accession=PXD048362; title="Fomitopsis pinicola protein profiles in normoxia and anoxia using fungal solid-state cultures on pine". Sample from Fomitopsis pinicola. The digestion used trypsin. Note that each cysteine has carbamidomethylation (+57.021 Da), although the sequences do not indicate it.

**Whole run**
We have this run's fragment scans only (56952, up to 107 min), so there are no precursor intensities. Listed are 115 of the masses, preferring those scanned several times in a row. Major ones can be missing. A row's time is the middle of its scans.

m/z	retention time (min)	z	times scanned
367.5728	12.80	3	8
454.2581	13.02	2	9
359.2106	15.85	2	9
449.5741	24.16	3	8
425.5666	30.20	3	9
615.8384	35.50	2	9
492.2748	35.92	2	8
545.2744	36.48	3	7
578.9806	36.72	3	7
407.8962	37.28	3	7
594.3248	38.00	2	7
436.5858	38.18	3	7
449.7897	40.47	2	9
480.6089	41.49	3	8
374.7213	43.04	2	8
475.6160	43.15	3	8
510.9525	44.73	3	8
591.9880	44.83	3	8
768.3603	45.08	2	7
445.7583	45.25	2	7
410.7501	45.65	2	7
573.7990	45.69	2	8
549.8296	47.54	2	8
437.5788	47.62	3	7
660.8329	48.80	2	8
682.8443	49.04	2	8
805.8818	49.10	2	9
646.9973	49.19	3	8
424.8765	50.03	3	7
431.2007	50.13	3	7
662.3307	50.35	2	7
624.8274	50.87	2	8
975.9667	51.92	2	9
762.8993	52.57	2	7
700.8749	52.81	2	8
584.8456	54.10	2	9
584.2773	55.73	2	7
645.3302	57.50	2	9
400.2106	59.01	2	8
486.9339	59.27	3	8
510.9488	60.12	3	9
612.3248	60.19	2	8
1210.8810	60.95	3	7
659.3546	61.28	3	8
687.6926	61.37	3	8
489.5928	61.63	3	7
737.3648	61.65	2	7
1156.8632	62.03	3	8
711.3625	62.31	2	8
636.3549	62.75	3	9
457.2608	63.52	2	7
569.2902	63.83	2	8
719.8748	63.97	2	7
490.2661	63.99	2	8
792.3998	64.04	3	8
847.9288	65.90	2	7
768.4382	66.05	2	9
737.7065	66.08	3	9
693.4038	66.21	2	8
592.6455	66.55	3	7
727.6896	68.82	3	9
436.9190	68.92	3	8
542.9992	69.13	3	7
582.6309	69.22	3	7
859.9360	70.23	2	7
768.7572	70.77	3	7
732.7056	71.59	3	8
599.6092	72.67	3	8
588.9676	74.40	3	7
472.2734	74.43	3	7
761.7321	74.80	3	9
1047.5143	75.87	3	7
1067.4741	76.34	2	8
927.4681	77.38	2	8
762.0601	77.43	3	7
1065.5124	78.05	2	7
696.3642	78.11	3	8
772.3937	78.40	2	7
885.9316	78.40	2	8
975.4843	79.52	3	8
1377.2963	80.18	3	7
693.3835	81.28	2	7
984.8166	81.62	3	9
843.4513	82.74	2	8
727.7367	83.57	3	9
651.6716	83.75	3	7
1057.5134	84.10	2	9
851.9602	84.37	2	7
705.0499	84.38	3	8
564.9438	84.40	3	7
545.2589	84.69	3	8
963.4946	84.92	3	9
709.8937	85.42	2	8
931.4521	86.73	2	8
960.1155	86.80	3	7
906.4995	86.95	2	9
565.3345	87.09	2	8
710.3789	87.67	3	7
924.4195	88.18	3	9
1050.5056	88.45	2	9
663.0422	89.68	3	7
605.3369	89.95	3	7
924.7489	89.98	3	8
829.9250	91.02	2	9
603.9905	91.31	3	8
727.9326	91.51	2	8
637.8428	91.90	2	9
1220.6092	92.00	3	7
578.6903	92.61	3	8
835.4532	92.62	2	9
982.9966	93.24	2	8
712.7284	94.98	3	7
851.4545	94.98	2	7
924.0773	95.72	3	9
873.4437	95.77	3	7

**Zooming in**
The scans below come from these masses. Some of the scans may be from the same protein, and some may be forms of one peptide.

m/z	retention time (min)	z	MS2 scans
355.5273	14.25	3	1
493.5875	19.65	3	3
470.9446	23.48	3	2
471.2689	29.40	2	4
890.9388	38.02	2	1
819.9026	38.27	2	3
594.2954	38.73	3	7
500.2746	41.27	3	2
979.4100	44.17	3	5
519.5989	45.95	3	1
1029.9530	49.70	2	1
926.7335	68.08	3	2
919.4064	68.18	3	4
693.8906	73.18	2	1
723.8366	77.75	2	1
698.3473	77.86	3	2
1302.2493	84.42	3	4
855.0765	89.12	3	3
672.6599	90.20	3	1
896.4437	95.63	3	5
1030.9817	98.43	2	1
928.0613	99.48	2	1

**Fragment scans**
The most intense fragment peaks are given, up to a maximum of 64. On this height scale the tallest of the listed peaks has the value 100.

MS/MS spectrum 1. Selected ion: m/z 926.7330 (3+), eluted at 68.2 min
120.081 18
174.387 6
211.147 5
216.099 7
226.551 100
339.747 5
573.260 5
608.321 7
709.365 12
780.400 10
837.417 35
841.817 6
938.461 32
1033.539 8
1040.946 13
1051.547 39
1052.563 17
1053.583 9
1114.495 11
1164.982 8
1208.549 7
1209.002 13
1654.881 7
Peptide: FSQSTFSCCNGDNTVLTGATGGTAFR + a sodium ion in place of a proton (+21.982 Da) (site open) [toss-up, 40%]
Protein: Uncharacterized protein (FOMPIDRAFT_1023367, S8EDJ6, Fomitopsis schrenkii), if the peptide is right
Assignments:
  608.321 y6
  709.365 y7
  780.400 y8
  837.417 y9
  938.461 y10
  1051.547 y11
  1040.946 y20(2+)
  1114.495 y21(2+)
  1164.982 y22(2+)
  1033.539 y11-H2O
  216.099 int SQ
  120.081 immonium F

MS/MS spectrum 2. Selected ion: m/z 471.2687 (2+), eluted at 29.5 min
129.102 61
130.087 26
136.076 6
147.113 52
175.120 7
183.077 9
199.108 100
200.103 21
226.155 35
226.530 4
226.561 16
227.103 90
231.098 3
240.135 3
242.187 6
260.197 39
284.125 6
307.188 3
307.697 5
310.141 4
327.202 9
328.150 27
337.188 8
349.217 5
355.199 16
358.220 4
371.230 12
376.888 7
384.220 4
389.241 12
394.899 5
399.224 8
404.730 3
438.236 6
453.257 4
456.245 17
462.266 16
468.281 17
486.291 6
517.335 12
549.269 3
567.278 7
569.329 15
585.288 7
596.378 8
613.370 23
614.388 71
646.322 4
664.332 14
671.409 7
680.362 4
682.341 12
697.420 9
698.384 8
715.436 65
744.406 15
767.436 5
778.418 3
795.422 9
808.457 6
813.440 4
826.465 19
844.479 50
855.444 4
Peptide: PETPKELK [near certain, 99%]
Protein: Uncharacterized protein (FOMPIDRAFT_1023367, S8EDJ6, Fomitopsis schrenkii)
Assignments:
  147.113 y1
  260.197 y2
  389.241 y3
  517.335 y4
  614.388 y5
  307.697 y5(2+)
  715.436 y6
  358.220 y6(2+)
  844.479 y7
  227.103 b2
  328.150 b3
  682.341 b6
  795.422 b7
  129.102 y1-H2O
  130.087 y1-NH3
  242.187 y2-H2O
  371.230 y3-H2O
  596.378 y5-H2O
  697.420 y6-H2O
  349.217 y6-H2O(2+)
  826.465 y7-H2O
  310.141 b3-H2O
  664.332 b6-H2O
  199.108 a2
  767.436 a7
  462.266 precursor-H2O(2+)
  226.155 int PK
  231.098 int ET
  327.202 int TPK
  337.188 int PKE-H2O
  355.199 int PKE
  456.245 int ETPK
  468.281 int PKEL

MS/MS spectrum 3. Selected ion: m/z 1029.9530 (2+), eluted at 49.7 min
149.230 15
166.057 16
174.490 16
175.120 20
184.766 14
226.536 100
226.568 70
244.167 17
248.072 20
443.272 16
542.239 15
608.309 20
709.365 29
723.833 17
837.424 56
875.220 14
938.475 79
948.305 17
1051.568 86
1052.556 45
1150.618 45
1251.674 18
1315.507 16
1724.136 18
Peptide: SCCNGDNTVLTGATGGTAFR [very likely, 90%]
Protein: Uncharacterized protein (FOMPIDRAFT_1023367, S8EDJ6, Fomitopsis schrenkii)
Assignments:
  175.120 y1
  608.309 y6
  709.365 y7
  837.424 y9
  938.475 y10
  1051.568 y11
  1150.618 y12
  1251.674 y13
  248.072 b2

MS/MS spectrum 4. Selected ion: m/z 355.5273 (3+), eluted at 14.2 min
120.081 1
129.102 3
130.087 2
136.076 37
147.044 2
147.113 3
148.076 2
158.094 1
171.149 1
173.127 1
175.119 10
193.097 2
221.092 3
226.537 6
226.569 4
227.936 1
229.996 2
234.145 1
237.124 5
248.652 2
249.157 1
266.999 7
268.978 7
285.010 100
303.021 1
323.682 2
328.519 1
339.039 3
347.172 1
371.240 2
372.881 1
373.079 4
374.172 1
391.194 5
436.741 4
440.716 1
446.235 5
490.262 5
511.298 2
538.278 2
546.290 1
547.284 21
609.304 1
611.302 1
Peptide: unassigned

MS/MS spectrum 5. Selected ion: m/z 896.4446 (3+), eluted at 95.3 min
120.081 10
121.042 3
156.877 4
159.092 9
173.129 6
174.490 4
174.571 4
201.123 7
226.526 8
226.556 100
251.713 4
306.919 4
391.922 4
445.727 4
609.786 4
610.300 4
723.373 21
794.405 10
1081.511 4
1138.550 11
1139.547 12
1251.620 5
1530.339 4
Peptide: LSLDDKHFFDFALGWTAPTAGSYK [very likely, 90%]
Protein: Uncharacterized protein (FOMPIDRAFT_1023367, S8EDJ6, Fomitopsis schrenkii)
Assignments:
  723.373 y7
  794.405 y8
  1081.511 y10
  1138.550 y11
  1251.620 y12
  201.123 b2
  609.786 b10(2+)
  173.129 a2
  120.081 immonium F
  159.092 immonium W
  1139.547 y11+i

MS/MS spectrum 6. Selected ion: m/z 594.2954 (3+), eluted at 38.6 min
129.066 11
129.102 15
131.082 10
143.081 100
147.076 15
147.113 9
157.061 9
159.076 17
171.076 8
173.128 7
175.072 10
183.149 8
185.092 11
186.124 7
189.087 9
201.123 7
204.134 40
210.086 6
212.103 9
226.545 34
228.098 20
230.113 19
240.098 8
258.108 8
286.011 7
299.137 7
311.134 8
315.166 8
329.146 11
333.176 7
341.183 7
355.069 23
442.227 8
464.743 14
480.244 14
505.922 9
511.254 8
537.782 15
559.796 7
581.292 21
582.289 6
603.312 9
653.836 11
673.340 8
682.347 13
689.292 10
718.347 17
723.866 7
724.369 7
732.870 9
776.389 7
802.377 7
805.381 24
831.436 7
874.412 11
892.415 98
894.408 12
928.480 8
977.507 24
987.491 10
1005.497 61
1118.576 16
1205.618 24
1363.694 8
Peptide: AASSTGTSLISSHTFEGK [near certain, 99%]
Protein: Uncharacterized protein (FOMPIDRAFT_1023367, S8EDJ6, Fomitopsis schrenkii)
Assignments:
  147.113 y1
  204.134 y2
  333.176 y3
  480.244 y4
  581.292 y5
  718.347 y6
  805.381 y7
  892.415 y8
  1005.497 y9
  1118.576 y10
  559.796 y10(2+)
  1205.618 y11
  603.312 y11(2+)
  653.836 y12(2+)
  1363.694 y13
  682.347 y13(2+)
  732.870 y14(2+)
  143.081 b2
  230.113 b3
  776.389 b9
  129.102 y1-H2O
  186.124 y2-H2O
  315.166 y3-H2O
  874.412 y8-H2O
  987.491 y9-H2O
  673.340 y13-H2O(2+)
  723.866 y14-H2O(2+)
  212.103 b3-H2O
  299.137 b4-H2O
  131.082 int AS-CO
  147.076 int SS-CO
  157.061 int SS-H2O
  159.076 int AS
  171.076 int ST-H2O
  173.128 int SL-CO
  175.072 int SS
  189.087 int ST
  201.123 int SL
  724.369 y14-H2O(2+)+i

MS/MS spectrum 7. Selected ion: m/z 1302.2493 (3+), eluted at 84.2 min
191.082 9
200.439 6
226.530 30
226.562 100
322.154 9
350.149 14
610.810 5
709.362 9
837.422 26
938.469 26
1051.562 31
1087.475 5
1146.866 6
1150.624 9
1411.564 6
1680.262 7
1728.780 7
Compared with scan 3, this peptide measures about 1845.83 Da heavier. Shared peaks include scan 3's y7, y9, y10, y11 and y12.
Peptide: YWTPPGGFDKFSQSTFSCCNGDNTVLTGATGGTAFR [toss-up, 60%]
Protein: Uncharacterized protein (FOMPIDRAFT_1023367, S8EDJ6, Fomitopsis schrenkii), if the peptide is right
Assignments:
  709.362 y7
  837.422 y9
  938.469 y10
  1051.562 y11
  1150.624 y12
  350.149 b2
  322.154 a2

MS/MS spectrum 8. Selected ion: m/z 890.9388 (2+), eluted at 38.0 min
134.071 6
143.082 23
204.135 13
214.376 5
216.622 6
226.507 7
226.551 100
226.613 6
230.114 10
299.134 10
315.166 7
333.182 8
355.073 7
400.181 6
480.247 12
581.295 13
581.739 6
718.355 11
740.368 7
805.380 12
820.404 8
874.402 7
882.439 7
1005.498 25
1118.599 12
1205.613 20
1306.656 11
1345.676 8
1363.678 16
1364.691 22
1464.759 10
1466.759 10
Same neutral mass as scan 6, in a different charge state. The peaks in common include that scan's y4, y5, y6, y7, y9, y10, y11 and y13.
Peptide: AASSTGTSLISSHTFEGK [near certain, 99%]
Protein: Uncharacterized protein (FOMPIDRAFT_1023367, S8EDJ6, Fomitopsis schrenkii)
Assignments:
  204.135 y2
  333.182 y3
  480.247 y4
  581.295 y5
  718.355 y6
  805.380 y7
  1005.498 y9
  1118.599 y10
  1205.613 y11
  1306.656 y12
  1363.678 y13
  1464.759 y14
  143.082 b2
  230.114 b3
  315.166 y3-H2O
  874.402 y8-H2O
  1345.676 y13-H2O
  299.134 b4-H2O
  400.181 b5-H2O
  882.439 precursor-NH3(2+)
  1364.691 y13+i

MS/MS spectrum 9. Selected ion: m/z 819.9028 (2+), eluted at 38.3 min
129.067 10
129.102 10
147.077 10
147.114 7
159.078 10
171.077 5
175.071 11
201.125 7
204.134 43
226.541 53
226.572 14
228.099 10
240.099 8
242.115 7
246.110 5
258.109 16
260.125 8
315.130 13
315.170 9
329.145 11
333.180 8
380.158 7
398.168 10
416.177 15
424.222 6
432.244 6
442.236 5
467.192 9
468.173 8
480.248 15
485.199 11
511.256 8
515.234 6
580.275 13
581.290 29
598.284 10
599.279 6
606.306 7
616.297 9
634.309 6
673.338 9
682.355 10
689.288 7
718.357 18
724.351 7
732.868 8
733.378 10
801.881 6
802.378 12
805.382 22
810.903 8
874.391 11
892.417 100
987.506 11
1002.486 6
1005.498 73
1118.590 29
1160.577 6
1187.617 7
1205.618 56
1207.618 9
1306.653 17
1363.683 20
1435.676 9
Against scan 8, this peptide measures about 142.07 Da lighter. Shared peaks include that scan's y4, y5, y6, y7, y9, y10, y11 and y13.
Peptide: SSTGTSLISSHTFEGK [near certain, 99%]
Protein: Uncharacterized protein (FOMPIDRAFT_1023367, S8EDJ6, Fomitopsis schrenkii)
Assignments:
  147.114 y1
  204.134 y2
  333.180 y3
  480.248 y4
  581.290 y5
  718.357 y6
  805.382 y7
  892.417 y8
  1005.498 y9
  1118.590 y10
  1205.618 y11
  1363.683 y13
  682.355 y13(2+)
  732.868 y14(2+)
  175.071 b2
  634.309 b7
  580.275 b12(2+)
  1306.653 b13
  1435.676 b14
  129.102 y1-H2O
  315.170 y3-H2O
  874.391 y8-H2O
  987.506 y9-H2O
  1187.617 y11-H2O
  673.338 y13-H2O(2+)
  724.351 y14-NH3(2+)
  258.109 b3-H2O
  315.130 b4-H2O
  416.177 b5-H2O
  616.297 b7-H2O
  147.077 a2
  606.306 a7
  810.903 precursor-H2O(2+)
  159.078 int TG
  201.125 int SL
  228.099 int STG-H2O
  242.115 int TGT-H2O
  246.110 int STG
  260.125 int TGT

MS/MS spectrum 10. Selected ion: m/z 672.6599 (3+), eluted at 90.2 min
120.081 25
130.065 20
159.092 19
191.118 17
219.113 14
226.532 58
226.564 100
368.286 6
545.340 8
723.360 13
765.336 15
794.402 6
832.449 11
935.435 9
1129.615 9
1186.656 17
Peptide: HFFDFALGWTAPTAGSYK [toss-up, 60%]
Protein: Uncharacterized protein (FOMPIDRAFT_1023367, S8EDJ6, Fomitopsis schrenkii), if the peptide is right
Assignments:
  723.360 y7
  794.402 y8
  765.336 b6
  935.435 b8
  120.081 immonium F
  159.092 immonium W

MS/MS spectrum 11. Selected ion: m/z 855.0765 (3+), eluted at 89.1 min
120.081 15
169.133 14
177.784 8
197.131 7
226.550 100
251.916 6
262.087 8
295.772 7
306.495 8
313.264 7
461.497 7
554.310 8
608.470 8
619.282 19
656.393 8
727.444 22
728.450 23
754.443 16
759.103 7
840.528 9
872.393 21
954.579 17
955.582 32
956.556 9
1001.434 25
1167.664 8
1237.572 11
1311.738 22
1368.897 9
Peptide: CTIKNETQFDVLLEGSFFDSGR [toss-up, 60%]
Protein: Uncharacterized protein (FOMPIDRAFT_1023367, S8EDJ6, Fomitopsis schrenkii), if the peptide is right
Assignments:
  872.393 y8
  1001.434 y9
  262.087 b2
  619.282 b10(2+)
  120.081 immonium F

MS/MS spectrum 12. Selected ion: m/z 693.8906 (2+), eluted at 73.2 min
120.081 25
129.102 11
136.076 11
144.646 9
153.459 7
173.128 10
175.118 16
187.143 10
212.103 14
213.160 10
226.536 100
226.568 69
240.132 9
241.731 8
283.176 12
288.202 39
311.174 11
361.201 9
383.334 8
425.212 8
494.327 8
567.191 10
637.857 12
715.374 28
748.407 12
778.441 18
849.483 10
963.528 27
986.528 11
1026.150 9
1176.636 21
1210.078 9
Peptide: IPGGVNAYIVDLR [near certain, 98%]
Protein: Uncharacterized protein (FOMPIDRAFT_72744, S8DWP1, Fomitopsis schrenkii)
Assignments:
  175.118 y1
  288.202 y2
  778.441 y6
  849.483 y7
  963.528 y8
  1176.636 y11
  212.103 int PGG
  425.212 int PGGVN
  136.076 immonium Y

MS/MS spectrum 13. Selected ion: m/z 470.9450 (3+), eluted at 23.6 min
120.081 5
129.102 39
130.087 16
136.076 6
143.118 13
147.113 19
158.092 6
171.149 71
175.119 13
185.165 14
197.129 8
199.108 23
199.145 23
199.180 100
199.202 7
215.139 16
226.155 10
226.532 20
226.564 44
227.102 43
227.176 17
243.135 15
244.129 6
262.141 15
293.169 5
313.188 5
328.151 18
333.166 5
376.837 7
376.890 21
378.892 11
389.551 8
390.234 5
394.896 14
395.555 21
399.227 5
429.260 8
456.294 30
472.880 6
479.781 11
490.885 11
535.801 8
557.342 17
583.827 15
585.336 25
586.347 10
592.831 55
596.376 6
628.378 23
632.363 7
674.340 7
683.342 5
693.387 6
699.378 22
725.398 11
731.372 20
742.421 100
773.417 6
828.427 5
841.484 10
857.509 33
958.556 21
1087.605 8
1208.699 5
Peptide: LIPETPKELKDK [near certain, 99%]
Protein: Uncharacterized protein (FOMPIDRAFT_1023367, S8EDJ6, Fomitopsis schrenkii)
Assignments:
  147.113 y1
  262.141 y2
  390.234 y3
  632.363 y5
  857.509 y7
  429.260 y7(2+)
  958.556 y8
  479.781 y8(2+)
  1087.605 y9
  592.831 y10(2+)
  395.555 y10(3+)
  227.176 b2
  129.102 y1-H2O
  130.087 y1-NH3
  244.129 y2-H2O
  583.827 y10-H2O(2+)
  199.180 a2
  328.151 int PET
  596.376 int PKELK
Likely interfering peptide: VVNATPLAR, 2+, precursor 470.78. Ions: y1 175.119, b2 199.145, b3 313.188, y4 456.294, y5 557.342, y6 628.378, y7 742.421

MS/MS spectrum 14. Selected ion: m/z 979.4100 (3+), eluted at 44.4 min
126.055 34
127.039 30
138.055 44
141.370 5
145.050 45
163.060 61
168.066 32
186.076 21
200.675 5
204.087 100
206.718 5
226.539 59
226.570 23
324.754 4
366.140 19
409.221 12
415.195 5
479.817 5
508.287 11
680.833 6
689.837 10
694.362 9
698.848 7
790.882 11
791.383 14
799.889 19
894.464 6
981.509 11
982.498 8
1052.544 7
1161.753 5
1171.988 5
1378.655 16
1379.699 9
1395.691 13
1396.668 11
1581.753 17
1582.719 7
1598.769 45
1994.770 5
Peptide: unknown

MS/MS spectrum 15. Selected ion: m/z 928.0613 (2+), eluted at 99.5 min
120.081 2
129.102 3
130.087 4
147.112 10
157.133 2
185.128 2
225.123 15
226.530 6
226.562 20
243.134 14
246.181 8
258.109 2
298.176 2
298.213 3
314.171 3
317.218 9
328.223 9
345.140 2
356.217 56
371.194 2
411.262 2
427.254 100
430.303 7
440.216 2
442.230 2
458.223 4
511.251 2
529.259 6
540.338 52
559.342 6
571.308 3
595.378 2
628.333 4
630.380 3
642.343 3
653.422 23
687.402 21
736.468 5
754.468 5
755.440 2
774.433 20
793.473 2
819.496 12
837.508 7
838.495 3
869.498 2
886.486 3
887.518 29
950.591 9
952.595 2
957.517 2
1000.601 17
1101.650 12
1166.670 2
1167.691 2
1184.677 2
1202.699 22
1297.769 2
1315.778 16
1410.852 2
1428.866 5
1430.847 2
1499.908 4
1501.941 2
Peptide: (ac)-SIIAILTTIISGAELAVK [near certain, 99%]
Protein: Uncharacterized protein (FOMPIDRAFT_1023367, S8EDJ6, Fomitopsis schrenkii)
Assignments:
  147.112 y1
  246.181 y2
  317.218 y3
  430.303 y4
  559.342 y5
  630.380 y6
  687.402 y7
  774.433 y8
  887.518 y9
  1000.601 y10
  1101.650 y11
  1202.699 y12
  1315.778 y13
  1428.866 y14
  1499.908 y15
  243.134 b2
  356.217 b3
  427.254 b4
  540.338 b5
  653.422 b6
  754.468 b7
  129.102 y1-H2O
  130.087 y1-NH3
  1184.677 y12-H2O
  1297.769 y13-H2O
  1410.852 y14-H2O
  225.123 b2-H2O
  837.508 b8-H2O
  950.591 b9-H2O
  328.223 a3
  157.133 int IA-CO
  185.128 int IA
  258.109 int GAE
  298.213 int IIA
  314.171 int AEL
  345.140 int SGAE
  371.194 int GAEL

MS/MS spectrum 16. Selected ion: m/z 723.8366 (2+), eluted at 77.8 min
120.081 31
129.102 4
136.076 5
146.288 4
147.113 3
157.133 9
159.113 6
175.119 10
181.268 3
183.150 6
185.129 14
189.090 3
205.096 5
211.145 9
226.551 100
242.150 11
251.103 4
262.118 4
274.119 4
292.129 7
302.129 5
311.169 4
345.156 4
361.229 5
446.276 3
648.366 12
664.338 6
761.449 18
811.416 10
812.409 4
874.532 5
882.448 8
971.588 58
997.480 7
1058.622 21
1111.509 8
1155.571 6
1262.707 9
Peptide: none found

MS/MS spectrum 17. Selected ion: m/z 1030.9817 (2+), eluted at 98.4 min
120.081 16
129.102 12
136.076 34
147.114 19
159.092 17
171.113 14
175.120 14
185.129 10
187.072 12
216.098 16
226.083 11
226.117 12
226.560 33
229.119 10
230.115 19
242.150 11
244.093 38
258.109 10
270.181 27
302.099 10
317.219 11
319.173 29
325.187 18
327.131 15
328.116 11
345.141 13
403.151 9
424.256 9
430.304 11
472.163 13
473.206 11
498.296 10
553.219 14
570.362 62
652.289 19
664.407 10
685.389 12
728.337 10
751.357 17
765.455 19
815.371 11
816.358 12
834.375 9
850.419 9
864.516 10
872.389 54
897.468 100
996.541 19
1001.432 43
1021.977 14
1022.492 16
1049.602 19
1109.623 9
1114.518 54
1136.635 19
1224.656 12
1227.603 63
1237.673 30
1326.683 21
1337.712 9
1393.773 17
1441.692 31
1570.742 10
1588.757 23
Peptide: NETQFDVLLEGSFFDSGR [near certain, 99%]
Protein: Uncharacterized protein (FOMPIDRAFT_1023367, S8EDJ6, Fomitopsis schrenkii)
Assignments:
  175.120 y1
  319.173 y3
  728.337 y6
  815.371 y7
  872.389 y8
  1001.432 y9
  1114.518 y10
  1227.603 y11
  1326.683 y12
  1441.692 y13
  1588.757 y14
  244.093 b2
  345.141 b3
  473.206 b4
  834.375 b7
  1570.742 y14-H2O
  226.083 b2-H2O
  327.131 b3-H2O
  328.116 b3-NH3
  816.358 b7-H2O
  216.098 a2
  1021.977 precursor-H2O(2+)
  187.072 int EG
  230.115 int TQ
  120.081 immonium F

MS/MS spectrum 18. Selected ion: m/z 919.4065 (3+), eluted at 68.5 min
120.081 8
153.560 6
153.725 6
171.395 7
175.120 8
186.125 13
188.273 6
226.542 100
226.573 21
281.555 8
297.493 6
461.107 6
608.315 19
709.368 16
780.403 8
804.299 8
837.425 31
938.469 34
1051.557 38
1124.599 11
Relative to scan 3, this peptide measures about 697.31 Da heavier. Recurring here: that scan's y1, y6, y7, y9, y10 and y11.
Peptide: FSQSTFSCCNGDNTVLTGATGGTAFR [very likely, 90%]
Protein: Uncharacterized protein (FOMPIDRAFT_1023367, S8EDJ6, Fomitopsis schrenkii)
Assignments:
  175.120 y1
  608.315 y6
  709.368 y7
  780.403 y8
  837.425 y9
  938.469 y10
  1051.557 y11
  120.081 immonium F

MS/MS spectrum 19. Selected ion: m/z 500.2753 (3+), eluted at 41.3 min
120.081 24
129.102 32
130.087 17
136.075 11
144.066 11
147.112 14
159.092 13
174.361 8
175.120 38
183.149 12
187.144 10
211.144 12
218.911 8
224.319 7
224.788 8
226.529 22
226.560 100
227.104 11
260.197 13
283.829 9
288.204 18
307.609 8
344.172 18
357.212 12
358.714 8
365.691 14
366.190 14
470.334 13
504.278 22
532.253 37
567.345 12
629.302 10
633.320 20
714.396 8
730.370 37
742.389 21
Peptide: KLDPITTPESELR [near certain, 99%]
Protein: Uncharacterized protein (FOMPIDRAFT_72744, S8DWP1, Fomitopsis schrenkii)
Assignments:
  175.120 y1
  288.204 y2
  504.278 y4
  633.320 y5
  730.370 y6
  365.691 y6(2+)
  357.212 b3
  567.345 b5

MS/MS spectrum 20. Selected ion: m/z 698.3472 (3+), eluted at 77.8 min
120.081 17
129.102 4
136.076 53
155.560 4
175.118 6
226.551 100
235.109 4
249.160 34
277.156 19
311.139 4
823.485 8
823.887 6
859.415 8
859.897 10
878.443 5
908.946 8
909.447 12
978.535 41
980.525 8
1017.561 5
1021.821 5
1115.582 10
Peptide: YLVANECQHPDLFFALR [very likely, 90%]
Protein: FAD-binding PCMH-type domain-containing protein (FOMPIDRAFT_1045016, S8FX77, Fomitopsis schrenkii)
Assignments:
  175.118 y1
  978.535 y8
  1115.582 y9
  823.887 y13(2+)
  859.415 y14(2+)
  908.946 y15(2+)
  277.156 b2
  249.160 a2
  120.081 immonium F
  136.076 immonium Y
  909.447 y15(2+)+i

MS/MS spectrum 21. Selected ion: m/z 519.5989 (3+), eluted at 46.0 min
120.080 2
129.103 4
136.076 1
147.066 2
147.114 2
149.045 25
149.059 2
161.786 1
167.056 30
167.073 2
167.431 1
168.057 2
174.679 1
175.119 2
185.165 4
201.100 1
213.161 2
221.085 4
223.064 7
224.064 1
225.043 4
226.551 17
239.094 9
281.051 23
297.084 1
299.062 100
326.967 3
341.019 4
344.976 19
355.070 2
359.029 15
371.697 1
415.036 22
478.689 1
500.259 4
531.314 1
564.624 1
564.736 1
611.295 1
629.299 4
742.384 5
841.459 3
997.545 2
Peptide: GGGGPSFGVVIESTHR [very likely, 90%]
Protein: FAD-binding PCMH-type domain-containing protein (FOMPIDRAFT_1045016, S8FX77, Fomitopsis schrenkii)
Assignments:
  175.119 y1
  500.259 y4
  629.299 y5
  742.384 y6
  371.697 y6(2+)
  841.459 y7
  997.545 y9
  611.295 y5-H2O
  120.080 immonium F

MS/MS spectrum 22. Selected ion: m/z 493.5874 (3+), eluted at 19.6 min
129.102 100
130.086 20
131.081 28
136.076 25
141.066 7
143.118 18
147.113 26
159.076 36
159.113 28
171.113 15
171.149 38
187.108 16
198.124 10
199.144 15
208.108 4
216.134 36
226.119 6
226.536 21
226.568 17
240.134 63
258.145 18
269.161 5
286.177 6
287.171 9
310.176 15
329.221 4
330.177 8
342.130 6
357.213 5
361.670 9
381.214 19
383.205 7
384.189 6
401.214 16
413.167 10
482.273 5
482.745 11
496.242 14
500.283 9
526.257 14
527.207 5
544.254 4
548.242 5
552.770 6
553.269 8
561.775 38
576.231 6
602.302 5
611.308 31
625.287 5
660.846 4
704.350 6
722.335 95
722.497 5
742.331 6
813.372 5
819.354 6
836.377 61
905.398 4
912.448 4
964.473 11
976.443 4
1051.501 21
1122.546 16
Peptide: ASVVASKKPEDAYN [near certain, 98%]
Protein: Uncharacterized protein (FOMPIDRAFT_1023367, S8EDJ6, Fomitopsis schrenkii)
Assignments:
  836.377 y7
  964.473 y8
  482.745 y8(2+)
  1051.501 y9
  526.257 y9(2+)
  1122.546 y10
  561.775 y10(2+)
  611.308 y11(2+)
  660.846 y12(2+)
  159.076 b2
  258.145 b3
  357.213 b4
  819.354 y7-NH3
  552.770 y10-H2O(2+)
  602.302 y11-H2O(2+)
  141.066 b2-H2O
  240.134 b3-H2O
  131.081 a2
  329.221 a4
  269.161 int ASK-H2O
  286.177 int SVV
  287.171 int ASK
  342.130 int PED
  413.167 int PEDA
  576.231 int PEDAY
  136.076 immonium Y

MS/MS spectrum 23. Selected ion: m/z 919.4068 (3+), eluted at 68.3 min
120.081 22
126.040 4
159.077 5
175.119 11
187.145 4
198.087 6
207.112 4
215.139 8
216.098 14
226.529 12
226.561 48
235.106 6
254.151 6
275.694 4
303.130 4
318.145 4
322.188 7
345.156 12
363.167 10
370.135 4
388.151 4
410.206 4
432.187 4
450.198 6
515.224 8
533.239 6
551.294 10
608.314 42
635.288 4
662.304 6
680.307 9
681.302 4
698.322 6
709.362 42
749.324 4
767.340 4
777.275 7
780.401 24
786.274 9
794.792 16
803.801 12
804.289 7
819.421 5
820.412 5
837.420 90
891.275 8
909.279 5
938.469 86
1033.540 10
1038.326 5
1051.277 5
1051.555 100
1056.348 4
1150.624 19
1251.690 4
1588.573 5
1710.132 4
Same precursor as scan 18 and at about the same time. Recurring here: scan 18's y1, y6, y7, y8, y9, y10 and y11.
Peptide: FSQSTFSCCNGDNTVLTGATGGTAFR [near certain, 99%]
Protein: Uncharacterized protein (FOMPIDRAFT_1023367, S8EDJ6, Fomitopsis schrenkii)
Assignments:
  175.119 y1
  322.188 y2
  551.294 y5
  608.314 y6
  709.362 y7
  780.401 y8
  837.420 y9
  938.469 y10
  1051.555 y11
  1150.624 y12
  235.106 b2
  363.167 b3
  450.198 b4
  698.322 b6
  819.421 y9-H2O
  410.206 y9-H2O(2+)
  1033.540 y11-H2O
  345.156 b3-H2O
  432.187 b4-H2O
  533.239 b5-H2O
  680.307 b6-H2O
  767.340 b7-H2O
  1588.573 b14-H2O
  207.112 a2
  159.077 int TG
  187.145 int LT-CO
  198.087 int SQ-H2O
  215.139 int LT
  216.098 int SQ
  303.130 int SQS
  120.081 immonium F

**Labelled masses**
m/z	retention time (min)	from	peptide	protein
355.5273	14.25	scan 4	unlabelled	-
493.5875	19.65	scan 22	ASVVASKKPEDAYN	Uncharacterized protein (S8EDJ6)
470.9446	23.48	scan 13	LIPETPKELKDK	Uncharacterized protein (S8EDJ6)
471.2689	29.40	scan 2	PETPKELK	Uncharacterized protein (S8EDJ6)
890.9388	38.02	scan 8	AASSTGTSLISSHTFEGK	Uncharacterized protein (S8EDJ6)
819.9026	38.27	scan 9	SSTGTSLISSHTFEGK	Uncharacterized protein (S8EDJ6)
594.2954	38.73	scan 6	AASSTGTSLISSHTFEGK	Uncharacterized protein (S8EDJ6)
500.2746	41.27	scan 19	KLDPITTPESELR	Uncharacterized protein (S8DWP1)
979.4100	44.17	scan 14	unlabelled	-
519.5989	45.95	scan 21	GGGGPSFGVVIESTHR	FAD-binding PCMH-type domain-containing protein (S8FX77)
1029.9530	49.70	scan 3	SCCNGDNTVLTGATGGTAFR	Uncharacterized protein (S8EDJ6)
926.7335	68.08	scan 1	FSQSTFSCCNGDNTVLTGATGGTAFR plus a sodium ion in place of a proton (+21.982 Da), site not determined (only a guess)	Uncharacterized protein (S8EDJ6), if the peptide is right
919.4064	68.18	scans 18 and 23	FSQSTFSCCNGDNTVLTGATGGTAFR	Uncharacterized protein (S8EDJ6)
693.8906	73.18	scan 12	IPGGVNAYIVDLR	Uncharacterized protein (S8DWP1)
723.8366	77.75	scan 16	unlabelled	-
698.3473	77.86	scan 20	YLVANECQHPDLFFALR	FAD-binding PCMH-type domain-containing protein (S8FX77)
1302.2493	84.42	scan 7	YWTPPGGFDKFSQSTFSCCNGDNTVLTGATGGTAFR (uncertain)	Uncharacterized protein (S8EDJ6), if the peptide is right
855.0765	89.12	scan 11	CTIKNETQFDVLLEGSFFDSGR (uncertain)	Uncharacterized protein (S8EDJ6), if the peptide is right
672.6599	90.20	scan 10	HFFDFALGWTAPTAGSYK (uncertain)	Uncharacterized protein (S8EDJ6), if the peptide is right
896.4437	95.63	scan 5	LSLDDKHFFDFALGWTAPTAGSYK	Uncharacterized protein (S8EDJ6)
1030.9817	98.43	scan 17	NETQFDVLLEGSFFDSGR	Uncharacterized protein (S8EDJ6)
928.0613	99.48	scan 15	(ac)-SIIAILTTIISGAELAVK	Uncharacterized protein (S8EDJ6)

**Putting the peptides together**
- Scans 2, 3, 5, 6, 8, 9, 13, 15, 17, 18, 22 and 23: 10 peptides of Uncharacterized protein (FOMPIDRAFT_1023367, S8EDJ6, Fomitopsis schrenkii). These scans cover residues 2-19, 27-38, 48-65 and 76-157 of its 186 residues. Scans 1, 7, 10 and 11 may belong here too.
- Scans 12 and 19: 2 peptides of Uncharacterized protein (FOMPIDRAFT_72744, S8DWP1, Fomitopsis schrenkii). These scans cover residues 77-89 and 131-143 of its 729 residues.
- Scans 20 and 21: 2 peptides of FAD-binding PCMH-type domain-containing protein (FOMPIDRAFT_1045016, S8FX77, Fomitopsis schrenkii). These scans cover residues 273-305 of its 578 residues.